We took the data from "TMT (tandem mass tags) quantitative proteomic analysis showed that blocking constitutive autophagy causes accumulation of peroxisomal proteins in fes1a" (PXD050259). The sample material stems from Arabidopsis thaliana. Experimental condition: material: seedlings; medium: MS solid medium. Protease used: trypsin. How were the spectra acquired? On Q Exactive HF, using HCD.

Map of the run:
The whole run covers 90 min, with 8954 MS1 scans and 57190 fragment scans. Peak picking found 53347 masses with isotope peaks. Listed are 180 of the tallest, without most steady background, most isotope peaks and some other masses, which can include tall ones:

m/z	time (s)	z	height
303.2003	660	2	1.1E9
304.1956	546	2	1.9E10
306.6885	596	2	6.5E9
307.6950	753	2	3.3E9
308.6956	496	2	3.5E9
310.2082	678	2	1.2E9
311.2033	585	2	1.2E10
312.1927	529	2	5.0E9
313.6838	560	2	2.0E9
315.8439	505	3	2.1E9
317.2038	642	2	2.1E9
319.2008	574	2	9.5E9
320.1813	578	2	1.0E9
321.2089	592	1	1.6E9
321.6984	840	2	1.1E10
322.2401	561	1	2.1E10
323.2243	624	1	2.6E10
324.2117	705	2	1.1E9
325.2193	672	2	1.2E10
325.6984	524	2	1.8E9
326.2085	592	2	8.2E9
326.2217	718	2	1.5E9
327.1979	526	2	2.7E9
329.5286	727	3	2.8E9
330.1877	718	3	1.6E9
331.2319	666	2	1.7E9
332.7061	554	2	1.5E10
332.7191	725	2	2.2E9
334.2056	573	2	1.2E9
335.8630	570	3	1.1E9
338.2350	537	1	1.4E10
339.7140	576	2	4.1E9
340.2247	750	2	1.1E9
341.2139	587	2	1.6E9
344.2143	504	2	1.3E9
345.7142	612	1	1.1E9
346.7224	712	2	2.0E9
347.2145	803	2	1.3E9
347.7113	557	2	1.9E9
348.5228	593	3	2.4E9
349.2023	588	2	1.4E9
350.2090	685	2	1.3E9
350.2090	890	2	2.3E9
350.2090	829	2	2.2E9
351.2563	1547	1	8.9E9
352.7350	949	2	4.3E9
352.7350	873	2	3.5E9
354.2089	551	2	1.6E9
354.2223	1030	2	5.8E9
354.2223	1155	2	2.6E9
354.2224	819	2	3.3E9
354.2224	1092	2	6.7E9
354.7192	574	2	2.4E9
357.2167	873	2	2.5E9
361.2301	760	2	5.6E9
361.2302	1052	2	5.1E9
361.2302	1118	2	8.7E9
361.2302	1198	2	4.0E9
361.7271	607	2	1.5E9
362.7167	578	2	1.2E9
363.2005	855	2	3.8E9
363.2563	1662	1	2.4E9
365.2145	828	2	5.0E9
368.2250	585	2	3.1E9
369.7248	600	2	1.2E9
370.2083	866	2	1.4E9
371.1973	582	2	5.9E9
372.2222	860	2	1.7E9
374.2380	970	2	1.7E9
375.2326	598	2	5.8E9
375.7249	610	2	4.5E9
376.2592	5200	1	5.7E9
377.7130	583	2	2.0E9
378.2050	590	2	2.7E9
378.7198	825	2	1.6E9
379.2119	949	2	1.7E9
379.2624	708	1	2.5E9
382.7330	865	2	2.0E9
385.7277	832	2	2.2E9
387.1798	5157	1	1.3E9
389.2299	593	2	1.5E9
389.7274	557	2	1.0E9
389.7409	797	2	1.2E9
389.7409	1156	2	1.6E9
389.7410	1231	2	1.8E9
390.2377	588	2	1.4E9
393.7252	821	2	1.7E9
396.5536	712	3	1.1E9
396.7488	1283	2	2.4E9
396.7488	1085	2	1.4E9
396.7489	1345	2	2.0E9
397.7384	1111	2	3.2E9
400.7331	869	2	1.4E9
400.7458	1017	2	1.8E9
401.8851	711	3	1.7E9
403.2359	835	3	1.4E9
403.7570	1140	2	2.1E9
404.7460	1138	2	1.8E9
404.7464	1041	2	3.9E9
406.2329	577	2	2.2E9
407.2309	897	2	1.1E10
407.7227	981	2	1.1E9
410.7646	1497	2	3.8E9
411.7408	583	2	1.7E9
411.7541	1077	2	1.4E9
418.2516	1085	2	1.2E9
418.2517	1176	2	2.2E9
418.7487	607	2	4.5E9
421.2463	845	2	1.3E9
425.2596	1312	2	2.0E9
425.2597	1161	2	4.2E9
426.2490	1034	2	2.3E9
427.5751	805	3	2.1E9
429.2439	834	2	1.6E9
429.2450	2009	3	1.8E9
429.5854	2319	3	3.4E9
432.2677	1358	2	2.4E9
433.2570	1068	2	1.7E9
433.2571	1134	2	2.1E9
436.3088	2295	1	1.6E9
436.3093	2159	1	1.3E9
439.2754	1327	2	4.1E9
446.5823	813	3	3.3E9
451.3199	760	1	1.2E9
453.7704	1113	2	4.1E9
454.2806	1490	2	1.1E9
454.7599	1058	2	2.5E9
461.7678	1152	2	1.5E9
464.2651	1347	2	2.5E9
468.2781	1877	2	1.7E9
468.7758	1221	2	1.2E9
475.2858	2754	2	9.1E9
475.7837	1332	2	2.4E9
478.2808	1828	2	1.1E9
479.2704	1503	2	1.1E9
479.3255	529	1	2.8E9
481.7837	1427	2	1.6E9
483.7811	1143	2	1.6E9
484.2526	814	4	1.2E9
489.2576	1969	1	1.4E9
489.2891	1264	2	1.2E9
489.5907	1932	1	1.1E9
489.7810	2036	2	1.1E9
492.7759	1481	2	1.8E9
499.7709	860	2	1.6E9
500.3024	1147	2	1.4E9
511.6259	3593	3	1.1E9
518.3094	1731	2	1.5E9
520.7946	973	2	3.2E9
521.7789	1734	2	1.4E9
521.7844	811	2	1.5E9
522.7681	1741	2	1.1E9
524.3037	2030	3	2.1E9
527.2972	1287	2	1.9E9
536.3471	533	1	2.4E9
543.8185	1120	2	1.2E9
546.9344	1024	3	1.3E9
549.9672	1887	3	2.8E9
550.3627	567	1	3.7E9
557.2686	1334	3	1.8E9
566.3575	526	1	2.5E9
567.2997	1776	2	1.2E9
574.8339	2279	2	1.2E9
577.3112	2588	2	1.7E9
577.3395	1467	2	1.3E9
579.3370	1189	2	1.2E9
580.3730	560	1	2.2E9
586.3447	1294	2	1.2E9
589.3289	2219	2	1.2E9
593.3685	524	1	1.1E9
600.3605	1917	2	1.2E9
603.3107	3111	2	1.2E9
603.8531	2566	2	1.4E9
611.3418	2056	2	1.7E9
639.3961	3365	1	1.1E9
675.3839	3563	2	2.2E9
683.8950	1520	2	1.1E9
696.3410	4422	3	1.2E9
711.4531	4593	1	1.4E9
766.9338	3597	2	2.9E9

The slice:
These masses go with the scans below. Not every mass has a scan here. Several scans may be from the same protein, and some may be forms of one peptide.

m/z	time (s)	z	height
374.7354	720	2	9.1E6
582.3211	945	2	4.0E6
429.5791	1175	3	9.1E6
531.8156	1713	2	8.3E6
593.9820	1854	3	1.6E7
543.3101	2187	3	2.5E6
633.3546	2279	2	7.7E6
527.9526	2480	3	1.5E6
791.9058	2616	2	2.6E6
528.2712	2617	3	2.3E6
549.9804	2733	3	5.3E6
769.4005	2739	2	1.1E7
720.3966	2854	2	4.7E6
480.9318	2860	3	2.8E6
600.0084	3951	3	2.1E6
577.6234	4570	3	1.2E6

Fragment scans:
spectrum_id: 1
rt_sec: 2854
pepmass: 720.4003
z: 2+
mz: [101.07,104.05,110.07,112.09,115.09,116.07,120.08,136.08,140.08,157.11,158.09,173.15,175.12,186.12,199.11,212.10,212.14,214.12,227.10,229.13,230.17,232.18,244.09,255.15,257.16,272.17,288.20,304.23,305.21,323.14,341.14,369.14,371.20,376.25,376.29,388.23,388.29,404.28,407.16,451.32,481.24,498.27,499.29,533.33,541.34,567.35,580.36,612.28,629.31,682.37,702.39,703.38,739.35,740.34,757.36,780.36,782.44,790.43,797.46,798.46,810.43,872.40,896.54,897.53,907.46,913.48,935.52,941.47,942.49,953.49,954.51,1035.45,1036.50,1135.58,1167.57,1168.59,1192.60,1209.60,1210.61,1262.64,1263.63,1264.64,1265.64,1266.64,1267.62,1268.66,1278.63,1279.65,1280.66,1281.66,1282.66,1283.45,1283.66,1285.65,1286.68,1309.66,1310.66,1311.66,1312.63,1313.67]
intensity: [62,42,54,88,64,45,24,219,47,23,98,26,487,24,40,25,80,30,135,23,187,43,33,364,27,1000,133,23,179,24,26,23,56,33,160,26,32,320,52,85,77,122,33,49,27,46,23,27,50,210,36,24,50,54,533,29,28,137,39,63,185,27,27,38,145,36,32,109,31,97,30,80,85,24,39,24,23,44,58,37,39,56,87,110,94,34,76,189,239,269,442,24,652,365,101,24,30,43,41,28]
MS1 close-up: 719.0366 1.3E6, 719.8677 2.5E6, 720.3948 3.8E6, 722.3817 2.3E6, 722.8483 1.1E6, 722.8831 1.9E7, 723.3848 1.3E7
Annotated peaks: Imm-R-NH3 at 112.09, Imm-Y at 136.08, y1-H2O+ at 157.11, y1-NH3+ at 158.09, y1+ at 175.12, y2-NH3+ at 257.16, tag ion at 305.21, y3-NH3+ at 371.20, a1+ at 376.29, y3+ at 388.23, b1+ at 404.28, b2+ at 533.33, b5+ at 790.43, y8+ at 907.46, b6+ at 953.49, y9+ at 1036.50
Candidates: {"[+304.2071]-VEGEAYVNVR": "90%"}

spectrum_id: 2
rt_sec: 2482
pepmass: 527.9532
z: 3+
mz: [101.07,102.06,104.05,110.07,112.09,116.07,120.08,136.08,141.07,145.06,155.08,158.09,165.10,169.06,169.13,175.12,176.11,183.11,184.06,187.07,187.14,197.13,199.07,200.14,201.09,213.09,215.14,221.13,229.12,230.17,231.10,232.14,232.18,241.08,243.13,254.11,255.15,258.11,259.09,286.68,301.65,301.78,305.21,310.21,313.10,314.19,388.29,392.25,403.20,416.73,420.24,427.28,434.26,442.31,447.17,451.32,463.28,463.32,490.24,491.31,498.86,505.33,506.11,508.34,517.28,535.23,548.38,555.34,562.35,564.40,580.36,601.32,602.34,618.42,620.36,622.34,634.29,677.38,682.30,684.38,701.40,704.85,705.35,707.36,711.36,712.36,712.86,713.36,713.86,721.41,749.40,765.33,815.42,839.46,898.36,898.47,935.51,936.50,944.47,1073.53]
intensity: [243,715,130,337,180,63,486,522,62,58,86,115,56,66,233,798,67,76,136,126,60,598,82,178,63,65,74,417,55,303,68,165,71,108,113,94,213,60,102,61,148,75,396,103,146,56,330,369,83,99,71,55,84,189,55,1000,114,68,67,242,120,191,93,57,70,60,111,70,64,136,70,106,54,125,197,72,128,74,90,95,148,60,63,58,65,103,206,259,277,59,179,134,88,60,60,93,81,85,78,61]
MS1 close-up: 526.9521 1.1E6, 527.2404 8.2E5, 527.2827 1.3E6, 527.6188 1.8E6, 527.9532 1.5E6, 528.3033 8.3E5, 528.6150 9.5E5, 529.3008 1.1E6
Annotated peaks: Imm-Q at 101.07, Imm-E at 102.06, Imm-M at 104.05, Imm-R-NH3 at 112.09, y1-NH3+ at 158.09, y1+ at 175.12, y4++ at 286.68, tag ion at 305.21, y2-NH3+ at 314.19, b1+ at 392.25, y6++ at 416.73, y3-NH3+ at 427.28, a2+ at 463.32, b2+ at 491.31, y4-NH3+ at 555.34, b3+ at 620.36, y5-NH3+ at 684.38, a4+ at 721.41, b4+ at 749.40, y6-NH3+ at 815.42
Candidates: {"[+304.2071]-SVEEMEQIRR selected as M+1": "99%"}

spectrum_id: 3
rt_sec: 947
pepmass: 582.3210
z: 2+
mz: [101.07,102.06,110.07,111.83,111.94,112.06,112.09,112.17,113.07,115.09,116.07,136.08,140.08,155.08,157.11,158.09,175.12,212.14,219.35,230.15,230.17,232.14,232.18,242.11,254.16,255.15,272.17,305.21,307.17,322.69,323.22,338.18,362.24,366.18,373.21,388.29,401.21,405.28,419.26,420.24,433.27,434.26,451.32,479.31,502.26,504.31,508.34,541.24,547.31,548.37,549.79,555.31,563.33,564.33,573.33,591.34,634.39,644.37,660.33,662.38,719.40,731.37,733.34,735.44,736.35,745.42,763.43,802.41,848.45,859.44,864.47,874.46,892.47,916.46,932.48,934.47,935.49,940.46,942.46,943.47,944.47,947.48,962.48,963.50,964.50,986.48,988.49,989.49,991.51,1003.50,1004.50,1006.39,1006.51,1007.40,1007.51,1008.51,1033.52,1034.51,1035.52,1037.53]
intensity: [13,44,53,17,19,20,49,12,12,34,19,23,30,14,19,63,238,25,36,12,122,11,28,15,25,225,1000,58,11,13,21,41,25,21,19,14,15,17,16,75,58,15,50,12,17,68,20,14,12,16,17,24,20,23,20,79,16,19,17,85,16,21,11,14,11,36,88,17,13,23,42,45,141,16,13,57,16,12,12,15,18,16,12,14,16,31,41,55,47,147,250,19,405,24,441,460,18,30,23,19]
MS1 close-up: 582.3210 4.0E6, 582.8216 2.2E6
Annotated peaks: Imm-E at 102.06, Imm-R-NH3 at 112.09, y1-H2O+ at 157.11, y1-NH3+ at 158.09, y1+ at 175.12, y2-H2O+ at 254.16, y2-NH3+ at 255.15, y2+ at 272.17, tag ion at 305.21, b1+ at 362.24, y3+ at 401.21, a2+ at 405.28, b2+ at 433.27, y4+ at 502.26, b3+ at 504.31, b4-H2O+ at 573.33, b4+ at 591.34, a5+ at 634.39, b5-H2O+ at 644.37, y6+ at 660.33, b5+ at 662.38, y7+ at 731.37, a6+ at 735.44, b6-H2O+ at 745.42, b6+ at 763.43, y8+ at 802.41, a7+ at 864.47, b7-H2O+ at 874.46, b7+ at 892.47
Candidates: {"[+304.2071]-GAASATEPR": "99%"}

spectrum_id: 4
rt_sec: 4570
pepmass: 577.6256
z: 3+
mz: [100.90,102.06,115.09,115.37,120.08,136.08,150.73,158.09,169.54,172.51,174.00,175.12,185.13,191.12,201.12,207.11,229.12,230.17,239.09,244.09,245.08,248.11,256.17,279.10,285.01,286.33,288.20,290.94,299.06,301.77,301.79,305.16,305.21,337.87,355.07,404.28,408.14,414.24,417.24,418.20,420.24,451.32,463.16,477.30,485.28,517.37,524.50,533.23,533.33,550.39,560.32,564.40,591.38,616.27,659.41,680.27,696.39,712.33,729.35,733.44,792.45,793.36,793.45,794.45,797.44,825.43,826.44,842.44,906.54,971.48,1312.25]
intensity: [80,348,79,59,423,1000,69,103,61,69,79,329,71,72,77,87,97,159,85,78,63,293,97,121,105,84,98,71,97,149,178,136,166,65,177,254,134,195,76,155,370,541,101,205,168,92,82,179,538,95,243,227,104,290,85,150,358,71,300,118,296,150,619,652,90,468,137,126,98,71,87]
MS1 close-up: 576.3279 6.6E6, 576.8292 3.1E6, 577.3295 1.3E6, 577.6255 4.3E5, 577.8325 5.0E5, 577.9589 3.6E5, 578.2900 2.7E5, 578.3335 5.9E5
Annotated peaks: Imm-E at 102.06, Imm-Y at 136.08, y1-NH3+ at 158.09, y1+ at 175.12, tag ion at 305.21, y3+ at 418.20, b1+ at 420.24, y4+ at 533.23, b2+ at 533.33, y5-CH4SO+ at 616.27, y5+ at 680.27, b3+ at 696.39, y6-CH4SO+ at 729.35, y6+ at 793.36, a4+ at 797.44, b4+ at 825.43, y7-CH4SO+ at 842.44, y8-CH4SO+ at 971.48
Candidates: {"[+304.2071]-DLYEILM[+15.9949]DENR": "99%"}

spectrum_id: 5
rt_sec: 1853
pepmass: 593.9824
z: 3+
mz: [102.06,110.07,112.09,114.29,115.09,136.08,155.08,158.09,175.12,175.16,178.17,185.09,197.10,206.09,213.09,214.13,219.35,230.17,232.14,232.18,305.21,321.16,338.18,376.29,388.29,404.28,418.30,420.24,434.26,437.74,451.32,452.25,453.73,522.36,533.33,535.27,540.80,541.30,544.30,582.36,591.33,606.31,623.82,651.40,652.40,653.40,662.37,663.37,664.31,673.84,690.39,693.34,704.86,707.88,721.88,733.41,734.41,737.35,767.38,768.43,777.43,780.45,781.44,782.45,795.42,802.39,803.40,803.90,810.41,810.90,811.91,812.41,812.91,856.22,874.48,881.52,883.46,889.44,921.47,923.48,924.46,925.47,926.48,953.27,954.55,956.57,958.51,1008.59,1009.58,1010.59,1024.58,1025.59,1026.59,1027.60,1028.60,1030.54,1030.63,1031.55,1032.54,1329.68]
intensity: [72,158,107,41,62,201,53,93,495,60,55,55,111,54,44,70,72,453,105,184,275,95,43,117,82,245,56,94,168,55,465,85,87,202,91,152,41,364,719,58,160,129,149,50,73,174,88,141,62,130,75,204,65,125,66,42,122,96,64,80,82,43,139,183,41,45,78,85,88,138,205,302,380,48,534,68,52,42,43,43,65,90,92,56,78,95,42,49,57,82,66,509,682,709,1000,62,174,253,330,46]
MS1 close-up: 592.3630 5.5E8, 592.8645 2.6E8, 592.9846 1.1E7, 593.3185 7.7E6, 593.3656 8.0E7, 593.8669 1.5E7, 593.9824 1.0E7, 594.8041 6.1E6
Annotated peaks: Imm-E at 102.06, Imm-R-NH3 at 112.09, Imm-Y at 136.08, y1-NH3+ at 158.09, y1+ at 175.12, tag ion at 305.21, y2-NH3+ at 321.16, y2+ at 338.18, b1+ at 434.26, y8++ at 437.74, b6++ at 453.73, y10++ at 544.30, y5+ at 591.33, b10++ at 623.82, y13++ at 673.84, y6+ at 690.39, b4+ at 693.34, b12++ at 721.88, y7+ at 777.43, y8+ at 874.48, b6-NH3+ at 889.44
Candidates: {"[+304.2071]-EGSDGRPSVGPVYR": "99%"}

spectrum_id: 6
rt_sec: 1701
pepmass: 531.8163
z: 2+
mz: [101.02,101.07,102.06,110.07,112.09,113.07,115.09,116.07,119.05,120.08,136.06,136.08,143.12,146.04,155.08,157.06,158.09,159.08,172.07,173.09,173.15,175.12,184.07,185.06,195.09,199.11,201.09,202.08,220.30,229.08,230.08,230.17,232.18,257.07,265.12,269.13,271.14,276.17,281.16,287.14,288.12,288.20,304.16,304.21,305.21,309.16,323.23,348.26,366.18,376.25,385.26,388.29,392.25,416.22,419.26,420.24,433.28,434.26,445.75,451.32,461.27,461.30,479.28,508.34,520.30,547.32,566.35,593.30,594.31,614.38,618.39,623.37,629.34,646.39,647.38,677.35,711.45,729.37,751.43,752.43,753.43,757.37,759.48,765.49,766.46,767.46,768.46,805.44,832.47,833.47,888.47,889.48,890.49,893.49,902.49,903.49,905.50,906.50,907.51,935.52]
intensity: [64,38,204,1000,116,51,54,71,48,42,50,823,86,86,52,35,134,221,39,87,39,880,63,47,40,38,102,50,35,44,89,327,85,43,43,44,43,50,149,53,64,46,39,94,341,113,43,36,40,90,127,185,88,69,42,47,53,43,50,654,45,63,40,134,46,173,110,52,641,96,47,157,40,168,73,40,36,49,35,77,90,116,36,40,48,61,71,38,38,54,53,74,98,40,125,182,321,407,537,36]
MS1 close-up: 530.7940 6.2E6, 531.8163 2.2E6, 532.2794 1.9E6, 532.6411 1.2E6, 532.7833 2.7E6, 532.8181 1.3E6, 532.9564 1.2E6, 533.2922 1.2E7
Annotated peaks: Imm-E at 102.06, Imm-R-NH3 at 112.09, y1-NH3+ at 158.09, y1+ at 175.12, y2-NH3+ at 287.14, y2+ at 304.16, tag ion at 305.21, a1+ at 348.26, b1+ at 376.25, b2+ at 433.28, b3+ at 547.32, a4+ at 618.39, b4+ at 646.39, b5+ at 759.48
Candidates: {"[+304.2071]-AGNVIER": "85%", "another sequence or form": "15%"}

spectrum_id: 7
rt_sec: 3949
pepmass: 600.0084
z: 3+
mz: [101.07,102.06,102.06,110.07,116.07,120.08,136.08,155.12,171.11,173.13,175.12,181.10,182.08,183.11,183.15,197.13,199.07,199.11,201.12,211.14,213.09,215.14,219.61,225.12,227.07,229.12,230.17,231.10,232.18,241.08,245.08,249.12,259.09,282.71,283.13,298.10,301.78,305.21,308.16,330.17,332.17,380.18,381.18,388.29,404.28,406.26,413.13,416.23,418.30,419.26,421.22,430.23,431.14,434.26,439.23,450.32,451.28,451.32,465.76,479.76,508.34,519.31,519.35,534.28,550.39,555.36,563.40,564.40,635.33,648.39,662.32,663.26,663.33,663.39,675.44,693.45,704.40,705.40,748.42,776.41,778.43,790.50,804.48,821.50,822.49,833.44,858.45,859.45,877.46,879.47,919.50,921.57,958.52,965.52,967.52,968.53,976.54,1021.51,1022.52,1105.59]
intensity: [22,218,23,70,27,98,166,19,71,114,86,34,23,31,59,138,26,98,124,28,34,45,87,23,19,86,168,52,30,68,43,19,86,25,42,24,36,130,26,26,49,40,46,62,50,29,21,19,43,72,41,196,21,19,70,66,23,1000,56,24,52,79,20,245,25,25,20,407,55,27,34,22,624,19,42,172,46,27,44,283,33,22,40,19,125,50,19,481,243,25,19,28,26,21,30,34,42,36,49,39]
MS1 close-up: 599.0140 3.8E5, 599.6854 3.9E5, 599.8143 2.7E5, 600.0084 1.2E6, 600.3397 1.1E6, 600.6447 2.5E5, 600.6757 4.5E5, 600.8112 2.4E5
Annotated peaks: Imm-E at 102.06, int. TV-CO at 173.13, int. TV-H2O at 183.11, int. LT-H2O at 197.13, int. TV at 201.12, int. LT at 215.14, int. DE-H2O at 227.07, int. VE at 229.12, int. EE-CO at 231.10, int. EE-H2O at 241.08, int. DE at 245.08, int. EE at 259.09, y2++ at 282.71, tag ion at 305.21, int. TVE at 330.17, b1+ at 419.26, y1+ at 451.32, b2+ at 534.28, y2+ at 564.40, a3+ at 635.33, b3+ at 663.33, y3-H2O+ at 675.44, y3+ at 693.45, a4+ at 748.42, b4+ at 776.41, y4-H2O+ at 804.48, y4+ at 822.49, b5-H2O+ at 859.45, b5+ at 877.46, b6-H2O+ at 958.52
Candidates: {"[+304.2071]-NDELTVEELK[+304.2071]": "99%"}

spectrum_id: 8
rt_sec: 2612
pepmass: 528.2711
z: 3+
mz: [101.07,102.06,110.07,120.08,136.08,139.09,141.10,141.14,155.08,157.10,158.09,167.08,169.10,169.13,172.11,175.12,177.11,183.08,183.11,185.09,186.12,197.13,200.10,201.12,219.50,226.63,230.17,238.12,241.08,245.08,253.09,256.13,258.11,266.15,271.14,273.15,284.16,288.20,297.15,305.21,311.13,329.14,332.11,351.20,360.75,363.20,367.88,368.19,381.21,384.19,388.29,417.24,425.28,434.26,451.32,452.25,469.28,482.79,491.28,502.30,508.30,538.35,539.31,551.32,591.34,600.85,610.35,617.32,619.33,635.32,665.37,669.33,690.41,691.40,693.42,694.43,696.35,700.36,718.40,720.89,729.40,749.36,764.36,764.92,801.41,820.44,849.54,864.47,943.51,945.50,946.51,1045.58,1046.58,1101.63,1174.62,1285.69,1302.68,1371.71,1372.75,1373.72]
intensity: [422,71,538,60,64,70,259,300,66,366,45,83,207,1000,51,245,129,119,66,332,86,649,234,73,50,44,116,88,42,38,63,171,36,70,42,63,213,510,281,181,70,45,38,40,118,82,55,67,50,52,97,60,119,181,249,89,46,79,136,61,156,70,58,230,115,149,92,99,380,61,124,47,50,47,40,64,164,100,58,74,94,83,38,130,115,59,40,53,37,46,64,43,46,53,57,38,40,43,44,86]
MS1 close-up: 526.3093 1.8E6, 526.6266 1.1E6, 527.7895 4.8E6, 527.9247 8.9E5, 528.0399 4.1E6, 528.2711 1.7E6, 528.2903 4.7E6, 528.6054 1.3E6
Annotated peaks: Imm-Q at 101.07, Imm-E at 102.06, y1-NH3+ at 158.09, y1+ at 175.12, y2+ at 288.20, tag ion at 305.21, b1+ at 434.26, b2+ at 491.28, y4+ at 502.30, a3+ at 591.34, y5+ at 617.32, b3+ at 619.33, a4+ at 690.41, y6-CH4SO+ at 700.36, b4+ at 718.40, y6+ at 764.36, y7-CH4SO+ at 801.41
Candidates: {"[+304.2071]-EGQVTM[+15.9949]DVDLR": "90%"}

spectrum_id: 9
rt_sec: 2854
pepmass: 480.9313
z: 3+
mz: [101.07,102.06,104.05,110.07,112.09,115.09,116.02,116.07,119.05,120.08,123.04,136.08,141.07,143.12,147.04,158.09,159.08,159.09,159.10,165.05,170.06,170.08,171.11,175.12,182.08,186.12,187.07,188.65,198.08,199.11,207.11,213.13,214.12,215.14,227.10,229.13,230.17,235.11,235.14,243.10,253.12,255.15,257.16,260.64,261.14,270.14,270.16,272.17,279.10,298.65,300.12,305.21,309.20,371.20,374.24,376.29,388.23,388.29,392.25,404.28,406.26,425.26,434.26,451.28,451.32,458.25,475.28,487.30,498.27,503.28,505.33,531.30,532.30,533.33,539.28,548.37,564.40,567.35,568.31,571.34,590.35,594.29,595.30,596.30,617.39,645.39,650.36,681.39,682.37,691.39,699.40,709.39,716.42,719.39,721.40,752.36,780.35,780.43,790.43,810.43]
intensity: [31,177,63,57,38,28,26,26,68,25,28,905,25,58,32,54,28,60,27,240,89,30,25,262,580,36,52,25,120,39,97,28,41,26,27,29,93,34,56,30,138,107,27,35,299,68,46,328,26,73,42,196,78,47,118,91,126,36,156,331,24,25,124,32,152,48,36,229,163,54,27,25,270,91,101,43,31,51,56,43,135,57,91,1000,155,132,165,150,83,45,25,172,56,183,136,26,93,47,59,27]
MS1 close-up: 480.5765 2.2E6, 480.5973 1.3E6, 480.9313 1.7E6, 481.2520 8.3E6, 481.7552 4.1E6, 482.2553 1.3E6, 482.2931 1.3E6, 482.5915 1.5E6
Annotated peaks: Imm-E at 102.06, Imm-R-NH3 at 112.09, Imm-Y at 136.08, y1-NH3+ at 158.09, y1+ at 175.12, y2-NH3+ at 257.16, tag ion at 305.21, y3-NH3+ at 371.20, a1+ at 376.29, y3+ at 388.23, b1+ at 404.28, y4+ at 487.30, a2+ at 505.33, b2+ at 533.33, b3+ at 590.35, y5+ at 650.36, a4+ at 691.39, b4+ at 719.39, y6+ at 721.40, b5+ at 790.43
Candidates: {"[+304.2071]-VEGEAYVNVR selected as M+1": "99%"}

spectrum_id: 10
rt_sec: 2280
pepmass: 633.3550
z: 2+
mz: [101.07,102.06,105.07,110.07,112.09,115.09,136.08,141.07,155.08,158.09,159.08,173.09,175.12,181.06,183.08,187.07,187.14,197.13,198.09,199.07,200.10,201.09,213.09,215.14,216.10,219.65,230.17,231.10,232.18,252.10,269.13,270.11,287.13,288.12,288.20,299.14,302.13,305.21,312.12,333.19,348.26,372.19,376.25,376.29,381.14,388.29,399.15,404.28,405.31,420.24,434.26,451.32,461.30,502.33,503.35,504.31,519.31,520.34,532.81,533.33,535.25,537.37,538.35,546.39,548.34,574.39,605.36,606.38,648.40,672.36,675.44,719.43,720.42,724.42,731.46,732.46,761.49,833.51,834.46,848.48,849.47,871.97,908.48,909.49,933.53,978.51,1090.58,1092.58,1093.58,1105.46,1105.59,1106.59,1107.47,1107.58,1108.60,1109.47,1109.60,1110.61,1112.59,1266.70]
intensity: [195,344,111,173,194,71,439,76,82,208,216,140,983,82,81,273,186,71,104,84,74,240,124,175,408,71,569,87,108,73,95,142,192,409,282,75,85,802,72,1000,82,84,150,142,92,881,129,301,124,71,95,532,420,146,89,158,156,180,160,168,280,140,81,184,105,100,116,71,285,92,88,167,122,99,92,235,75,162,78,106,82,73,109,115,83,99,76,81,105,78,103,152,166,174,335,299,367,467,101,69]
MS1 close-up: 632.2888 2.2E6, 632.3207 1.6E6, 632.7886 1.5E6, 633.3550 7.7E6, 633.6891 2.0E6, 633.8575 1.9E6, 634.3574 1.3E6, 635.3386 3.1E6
Annotated peaks: Imm-E at 102.06, Imm-R-NH3 at 112.09, y1-NH3+ at 158.09, y1+ at 175.12, y2+ at 288.20, tag ion at 305.21, y6-H2O++ at 372.19, b3+ at 606.38, b4+ at 720.42, b5+ at 849.47, b6+ at 978.51
Candidates: {"[+304.2071]-SLTNEEIR": "90%"}

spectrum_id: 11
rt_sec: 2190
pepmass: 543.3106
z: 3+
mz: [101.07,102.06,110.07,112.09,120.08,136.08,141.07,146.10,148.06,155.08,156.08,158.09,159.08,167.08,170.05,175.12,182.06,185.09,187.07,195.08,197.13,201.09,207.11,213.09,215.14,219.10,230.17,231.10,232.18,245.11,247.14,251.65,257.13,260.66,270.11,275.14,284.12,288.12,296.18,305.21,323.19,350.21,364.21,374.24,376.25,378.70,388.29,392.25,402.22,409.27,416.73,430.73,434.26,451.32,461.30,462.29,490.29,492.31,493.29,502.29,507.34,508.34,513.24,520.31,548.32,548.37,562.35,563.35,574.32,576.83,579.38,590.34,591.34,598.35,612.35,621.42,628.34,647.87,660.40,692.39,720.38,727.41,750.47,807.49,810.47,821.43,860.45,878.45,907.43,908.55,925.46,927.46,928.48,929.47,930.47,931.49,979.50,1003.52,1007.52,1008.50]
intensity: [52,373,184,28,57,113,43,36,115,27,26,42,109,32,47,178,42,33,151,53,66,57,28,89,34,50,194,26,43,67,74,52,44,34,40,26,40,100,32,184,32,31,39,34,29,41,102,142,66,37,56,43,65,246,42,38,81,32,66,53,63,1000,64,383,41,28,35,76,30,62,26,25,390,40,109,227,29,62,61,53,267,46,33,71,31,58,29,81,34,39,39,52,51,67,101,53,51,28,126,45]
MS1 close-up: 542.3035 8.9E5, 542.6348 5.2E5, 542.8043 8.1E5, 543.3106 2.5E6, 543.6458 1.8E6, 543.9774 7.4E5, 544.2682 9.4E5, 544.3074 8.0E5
Annotated peaks: Imm-Q at 101.07, Imm-E at 102.06, tag ion at 305.21, y1+ at 451.32, a2+ at 492.31, b2-H2O+ at 502.29, b2+ at 520.31, a3+ at 563.35, b3-NH3+ at 574.32, b3+ at 591.34, a4+ at 692.39, b4+ at 720.38, y4+ at 807.49, b5+ at 821.43
Candidates: {"[+304.2071]-QSAETENIK[+304.2071]": "20%", "[+304.2071]-QASETENIK[+304.2071]": "10%", "another sequence or form": "70%"}

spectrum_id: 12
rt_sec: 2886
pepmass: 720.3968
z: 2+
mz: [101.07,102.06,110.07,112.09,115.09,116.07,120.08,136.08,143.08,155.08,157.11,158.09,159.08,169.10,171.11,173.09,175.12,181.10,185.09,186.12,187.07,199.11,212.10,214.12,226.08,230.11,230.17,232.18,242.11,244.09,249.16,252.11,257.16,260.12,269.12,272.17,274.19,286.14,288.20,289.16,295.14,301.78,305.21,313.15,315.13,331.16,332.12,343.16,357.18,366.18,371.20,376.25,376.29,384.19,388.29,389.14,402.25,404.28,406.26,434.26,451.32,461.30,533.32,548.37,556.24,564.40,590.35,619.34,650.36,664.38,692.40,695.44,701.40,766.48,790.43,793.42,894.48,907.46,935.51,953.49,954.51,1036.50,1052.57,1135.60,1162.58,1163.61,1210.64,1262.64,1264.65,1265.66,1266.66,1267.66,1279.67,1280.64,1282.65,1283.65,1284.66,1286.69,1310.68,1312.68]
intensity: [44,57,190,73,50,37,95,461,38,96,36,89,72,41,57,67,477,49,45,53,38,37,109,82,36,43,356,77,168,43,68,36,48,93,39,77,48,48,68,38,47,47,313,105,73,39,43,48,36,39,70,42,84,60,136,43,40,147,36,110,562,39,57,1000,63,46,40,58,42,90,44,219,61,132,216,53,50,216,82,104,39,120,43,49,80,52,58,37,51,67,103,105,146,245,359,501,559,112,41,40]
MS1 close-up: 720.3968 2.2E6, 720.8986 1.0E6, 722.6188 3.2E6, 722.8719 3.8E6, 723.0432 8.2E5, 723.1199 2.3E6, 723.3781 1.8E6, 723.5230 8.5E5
Same precursor as scan 1. Shared peaks include scan 1's b1+, b2+, b5+, b6+, y1+, y8+ and y9+.
Annotated peaks: Imm-E at 102.06, Imm-R-NH3 at 112.09, Imm-Y at 136.08, y1-H2O+ at 157.11, y1-NH3+ at 158.09, y1+ at 175.12, y2-NH3+ at 257.16, y2+ at 274.19, tag ion at 305.21, y3-NH3+ at 371.20, a1+ at 376.29, b1+ at 404.28, b2+ at 533.32, b3+ at 590.35, y5+ at 650.36, b5+ at 790.43, y8+ at 907.46, b6+ at 953.49, y9+ at 1036.50, b9+ at 1265.66, b9+ iso1 at 1266.66, b9+ iso2 at 1267.66
Candidates: {"[+304.2071]-VEGEAYVNVR": "99%"}

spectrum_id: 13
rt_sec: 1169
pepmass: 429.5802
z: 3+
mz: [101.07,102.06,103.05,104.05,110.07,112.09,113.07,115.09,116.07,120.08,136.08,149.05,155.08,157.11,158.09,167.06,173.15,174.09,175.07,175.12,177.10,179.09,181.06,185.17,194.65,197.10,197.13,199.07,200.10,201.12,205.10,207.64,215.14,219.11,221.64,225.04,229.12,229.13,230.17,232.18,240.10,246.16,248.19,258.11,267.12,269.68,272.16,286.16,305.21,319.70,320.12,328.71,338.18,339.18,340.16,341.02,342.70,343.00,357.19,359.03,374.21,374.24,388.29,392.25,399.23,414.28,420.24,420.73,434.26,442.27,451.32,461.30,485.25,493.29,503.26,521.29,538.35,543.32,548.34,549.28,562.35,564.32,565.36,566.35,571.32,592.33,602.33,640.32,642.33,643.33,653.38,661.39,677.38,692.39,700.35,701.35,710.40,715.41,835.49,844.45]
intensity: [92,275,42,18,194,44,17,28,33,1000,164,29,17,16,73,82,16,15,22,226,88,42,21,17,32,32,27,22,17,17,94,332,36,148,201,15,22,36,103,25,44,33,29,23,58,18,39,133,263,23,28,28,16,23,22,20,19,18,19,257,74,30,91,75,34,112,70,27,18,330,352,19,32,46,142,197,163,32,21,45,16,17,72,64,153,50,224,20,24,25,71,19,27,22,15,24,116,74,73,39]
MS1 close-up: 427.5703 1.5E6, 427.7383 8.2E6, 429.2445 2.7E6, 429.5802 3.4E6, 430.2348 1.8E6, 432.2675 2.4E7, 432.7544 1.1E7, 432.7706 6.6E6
Annotated peaks: -
Candidates: no confident match

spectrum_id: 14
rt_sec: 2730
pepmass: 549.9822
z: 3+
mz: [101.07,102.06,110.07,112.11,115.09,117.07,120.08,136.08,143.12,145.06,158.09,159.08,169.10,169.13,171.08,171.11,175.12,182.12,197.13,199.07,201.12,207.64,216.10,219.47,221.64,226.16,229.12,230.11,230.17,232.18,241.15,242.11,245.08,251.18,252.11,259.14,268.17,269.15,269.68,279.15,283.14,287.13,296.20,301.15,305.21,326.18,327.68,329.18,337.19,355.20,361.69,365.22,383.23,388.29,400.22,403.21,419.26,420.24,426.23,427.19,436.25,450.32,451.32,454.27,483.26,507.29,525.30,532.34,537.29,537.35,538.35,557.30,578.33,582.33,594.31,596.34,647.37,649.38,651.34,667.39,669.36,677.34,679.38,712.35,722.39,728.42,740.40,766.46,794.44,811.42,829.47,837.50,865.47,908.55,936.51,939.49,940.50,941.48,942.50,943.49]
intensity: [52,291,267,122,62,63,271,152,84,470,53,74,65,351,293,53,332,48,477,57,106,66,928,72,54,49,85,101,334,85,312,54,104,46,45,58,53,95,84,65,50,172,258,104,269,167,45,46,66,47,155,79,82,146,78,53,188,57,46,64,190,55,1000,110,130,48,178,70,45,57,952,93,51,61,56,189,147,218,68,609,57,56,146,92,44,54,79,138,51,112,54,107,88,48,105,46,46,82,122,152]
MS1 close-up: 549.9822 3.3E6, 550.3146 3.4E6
Annotated peaks: Imm-E at 102.06, a2+ at 117.07, b2+ at 145.06, b3+ at 216.10, y1++ at 226.16, int. SAA at 230.11, a4+ at 259.14, int. APV at 268.17, y2++ at 269.68, b4+ at 287.13, int. PVV at 296.20, int. SAAA at 301.15, tag ion at 305.21, int. VSAA at 329.18, int. PVVS at 383.23, y5++ at 419.26, y1+ at 451.32, int. PVVSA at 454.27, b6+ at 483.26, int. PVVSAA at 525.30, y2+ at 538.35, b7+ at 582.33, y3-H2O+ at 649.38, b8-H2O+ at 651.34, y3+ at 667.39, b8+ at 669.36, b9-H2O+ at 722.39, b9+ at 740.40, y4+ at 766.46, b10+ at 811.42, y5+ at 837.50
Candidates: {"SGAAPVVSAAAVESK[+304.2071]": "99%"}

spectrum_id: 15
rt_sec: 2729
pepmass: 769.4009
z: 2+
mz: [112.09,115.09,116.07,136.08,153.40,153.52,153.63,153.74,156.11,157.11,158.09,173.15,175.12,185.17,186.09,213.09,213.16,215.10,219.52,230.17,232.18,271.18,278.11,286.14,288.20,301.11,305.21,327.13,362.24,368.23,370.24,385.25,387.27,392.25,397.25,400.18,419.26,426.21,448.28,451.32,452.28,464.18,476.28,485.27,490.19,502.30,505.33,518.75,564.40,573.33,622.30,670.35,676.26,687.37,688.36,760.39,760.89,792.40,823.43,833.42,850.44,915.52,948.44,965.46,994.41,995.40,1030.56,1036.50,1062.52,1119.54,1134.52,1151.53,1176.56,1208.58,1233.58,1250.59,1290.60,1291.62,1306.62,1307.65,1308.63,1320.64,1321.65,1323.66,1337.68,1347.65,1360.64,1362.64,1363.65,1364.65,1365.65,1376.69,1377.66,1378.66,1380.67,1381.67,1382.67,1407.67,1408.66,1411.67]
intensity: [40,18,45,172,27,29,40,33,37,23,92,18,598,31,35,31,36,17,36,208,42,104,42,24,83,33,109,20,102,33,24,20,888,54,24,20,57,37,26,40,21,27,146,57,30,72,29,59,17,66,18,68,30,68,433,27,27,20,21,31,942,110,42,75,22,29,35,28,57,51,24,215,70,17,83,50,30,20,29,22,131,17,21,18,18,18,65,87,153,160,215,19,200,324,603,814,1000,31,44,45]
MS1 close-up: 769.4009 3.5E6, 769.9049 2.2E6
Annotated peaks: Imm-R-NH3 at 112.09, Imm-Y at 136.08, y1-H2O+ at 157.11, y1-NH3+ at 158.09, y1+ at 175.12, int. VL-CO at 185.17, int. NA at 186.09, int. PD at 213.09, int. VL at 213.16, int. DV at 215.10, y2-NH3+ at 271.18, int. YN at 278.11, int. ADV at 286.14, y2+ at 288.20, int. NAD at 301.11, tag ion at 305.21, int. GGPD at 327.13, b1+ at 362.24, y3-NH3+ at 370.24, y3+ at 387.27, int. NADV at 400.18, b2+ at 419.26, a3+ at 448.28, int. DYNA at 464.18, b3+ at 476.28, y4-NH3+ at 485.27, int. PDYN at 490.19, y4+ at 502.30, b4+ at 573.33, b5-H2O+ at 670.35, int. PDYNAD at 676.26, y6+ at 687.37, b5+ at 688.36, precursor-H2O++ at 760.39, precursor-H2O++ iso1 at 760.89, b6-H2O+ at 833.42, y7+ at 850.44, b7-NH3+ at 948.44, b7+ at 965.46, b8+ at 1036.50, y9+ at 1062.52, y10+ at 1119.54, b9+ at 1151.53, y11+ at 1176.56, b10+ at 1250.59
Candidates: {"[+304.2071]-GGGPDYNADVLR": "99%"}

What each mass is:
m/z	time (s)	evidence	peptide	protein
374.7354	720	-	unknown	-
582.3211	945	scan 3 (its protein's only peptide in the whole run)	[+304.2071]-GAASATEPR	Exportin-4 (A0A1I9LPW2) (rests on one peptide)
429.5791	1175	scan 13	unknown	-
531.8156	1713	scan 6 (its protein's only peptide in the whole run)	[+304.2071]-AGNVIER	Elongation factor P (EF-P) family protein (A0A654FSW2) (rests on one peptide)
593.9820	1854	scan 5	[+304.2071]-EGSDGRPSVGPVYR	LACS4
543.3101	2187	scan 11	[+304.2071]-QSAETENIK[+304.2071] (only a guess)	-
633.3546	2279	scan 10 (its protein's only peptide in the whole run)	[+304.2071]-SLTNEEIR	XRN2 (rests on one peptide)
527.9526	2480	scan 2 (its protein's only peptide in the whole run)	[+304.2071]-SVEEMEQIRR selected as M+1	XRN2 (rests on one peptide)
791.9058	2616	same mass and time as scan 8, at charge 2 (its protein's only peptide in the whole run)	[+304.2071]-EGQVTM[+15.9949]DVDLR	CLB (rests on one peptide)
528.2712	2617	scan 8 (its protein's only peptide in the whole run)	[+304.2071]-EGQVTM[+15.9949]DVDLR	CLB (rests on one peptide)
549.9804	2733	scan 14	SGAAPVVSAAAVESK[+304.2071]	MEC18.18
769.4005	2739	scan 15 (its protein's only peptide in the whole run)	[+304.2071]-GGGPDYNADVLR	PAT1 (rests on one peptide)
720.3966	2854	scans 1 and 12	[+304.2071]-VEGEAYVNVR	MEC18.18
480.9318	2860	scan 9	[+304.2071]-VEGEAYVNVR selected as M+1	MEC18.18
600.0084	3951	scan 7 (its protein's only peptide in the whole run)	[+304.2071]-NDELTVEELK[+304.2071]	ASB1 (or a close relative) (rests on one peptide)
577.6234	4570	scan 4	[+304.2071]-DLYEILM[+15.9949]DENR	MEC18.18

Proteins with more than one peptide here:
- Scans 1, 4, 9, 12 and 14: 3 peptides of Aha1 domain-containing protein (MEC18.18, Q9LHL7). These scans cover residues 66-75, 195-209 and 238-248 of its 360 residues.
- Scans 2 and 10: 2 peptides of 5'-3' exoribonuclease 2 (XRN2, Q9FQ02). These scans cover residues 543-552 and 683-690 of its 1012 residues.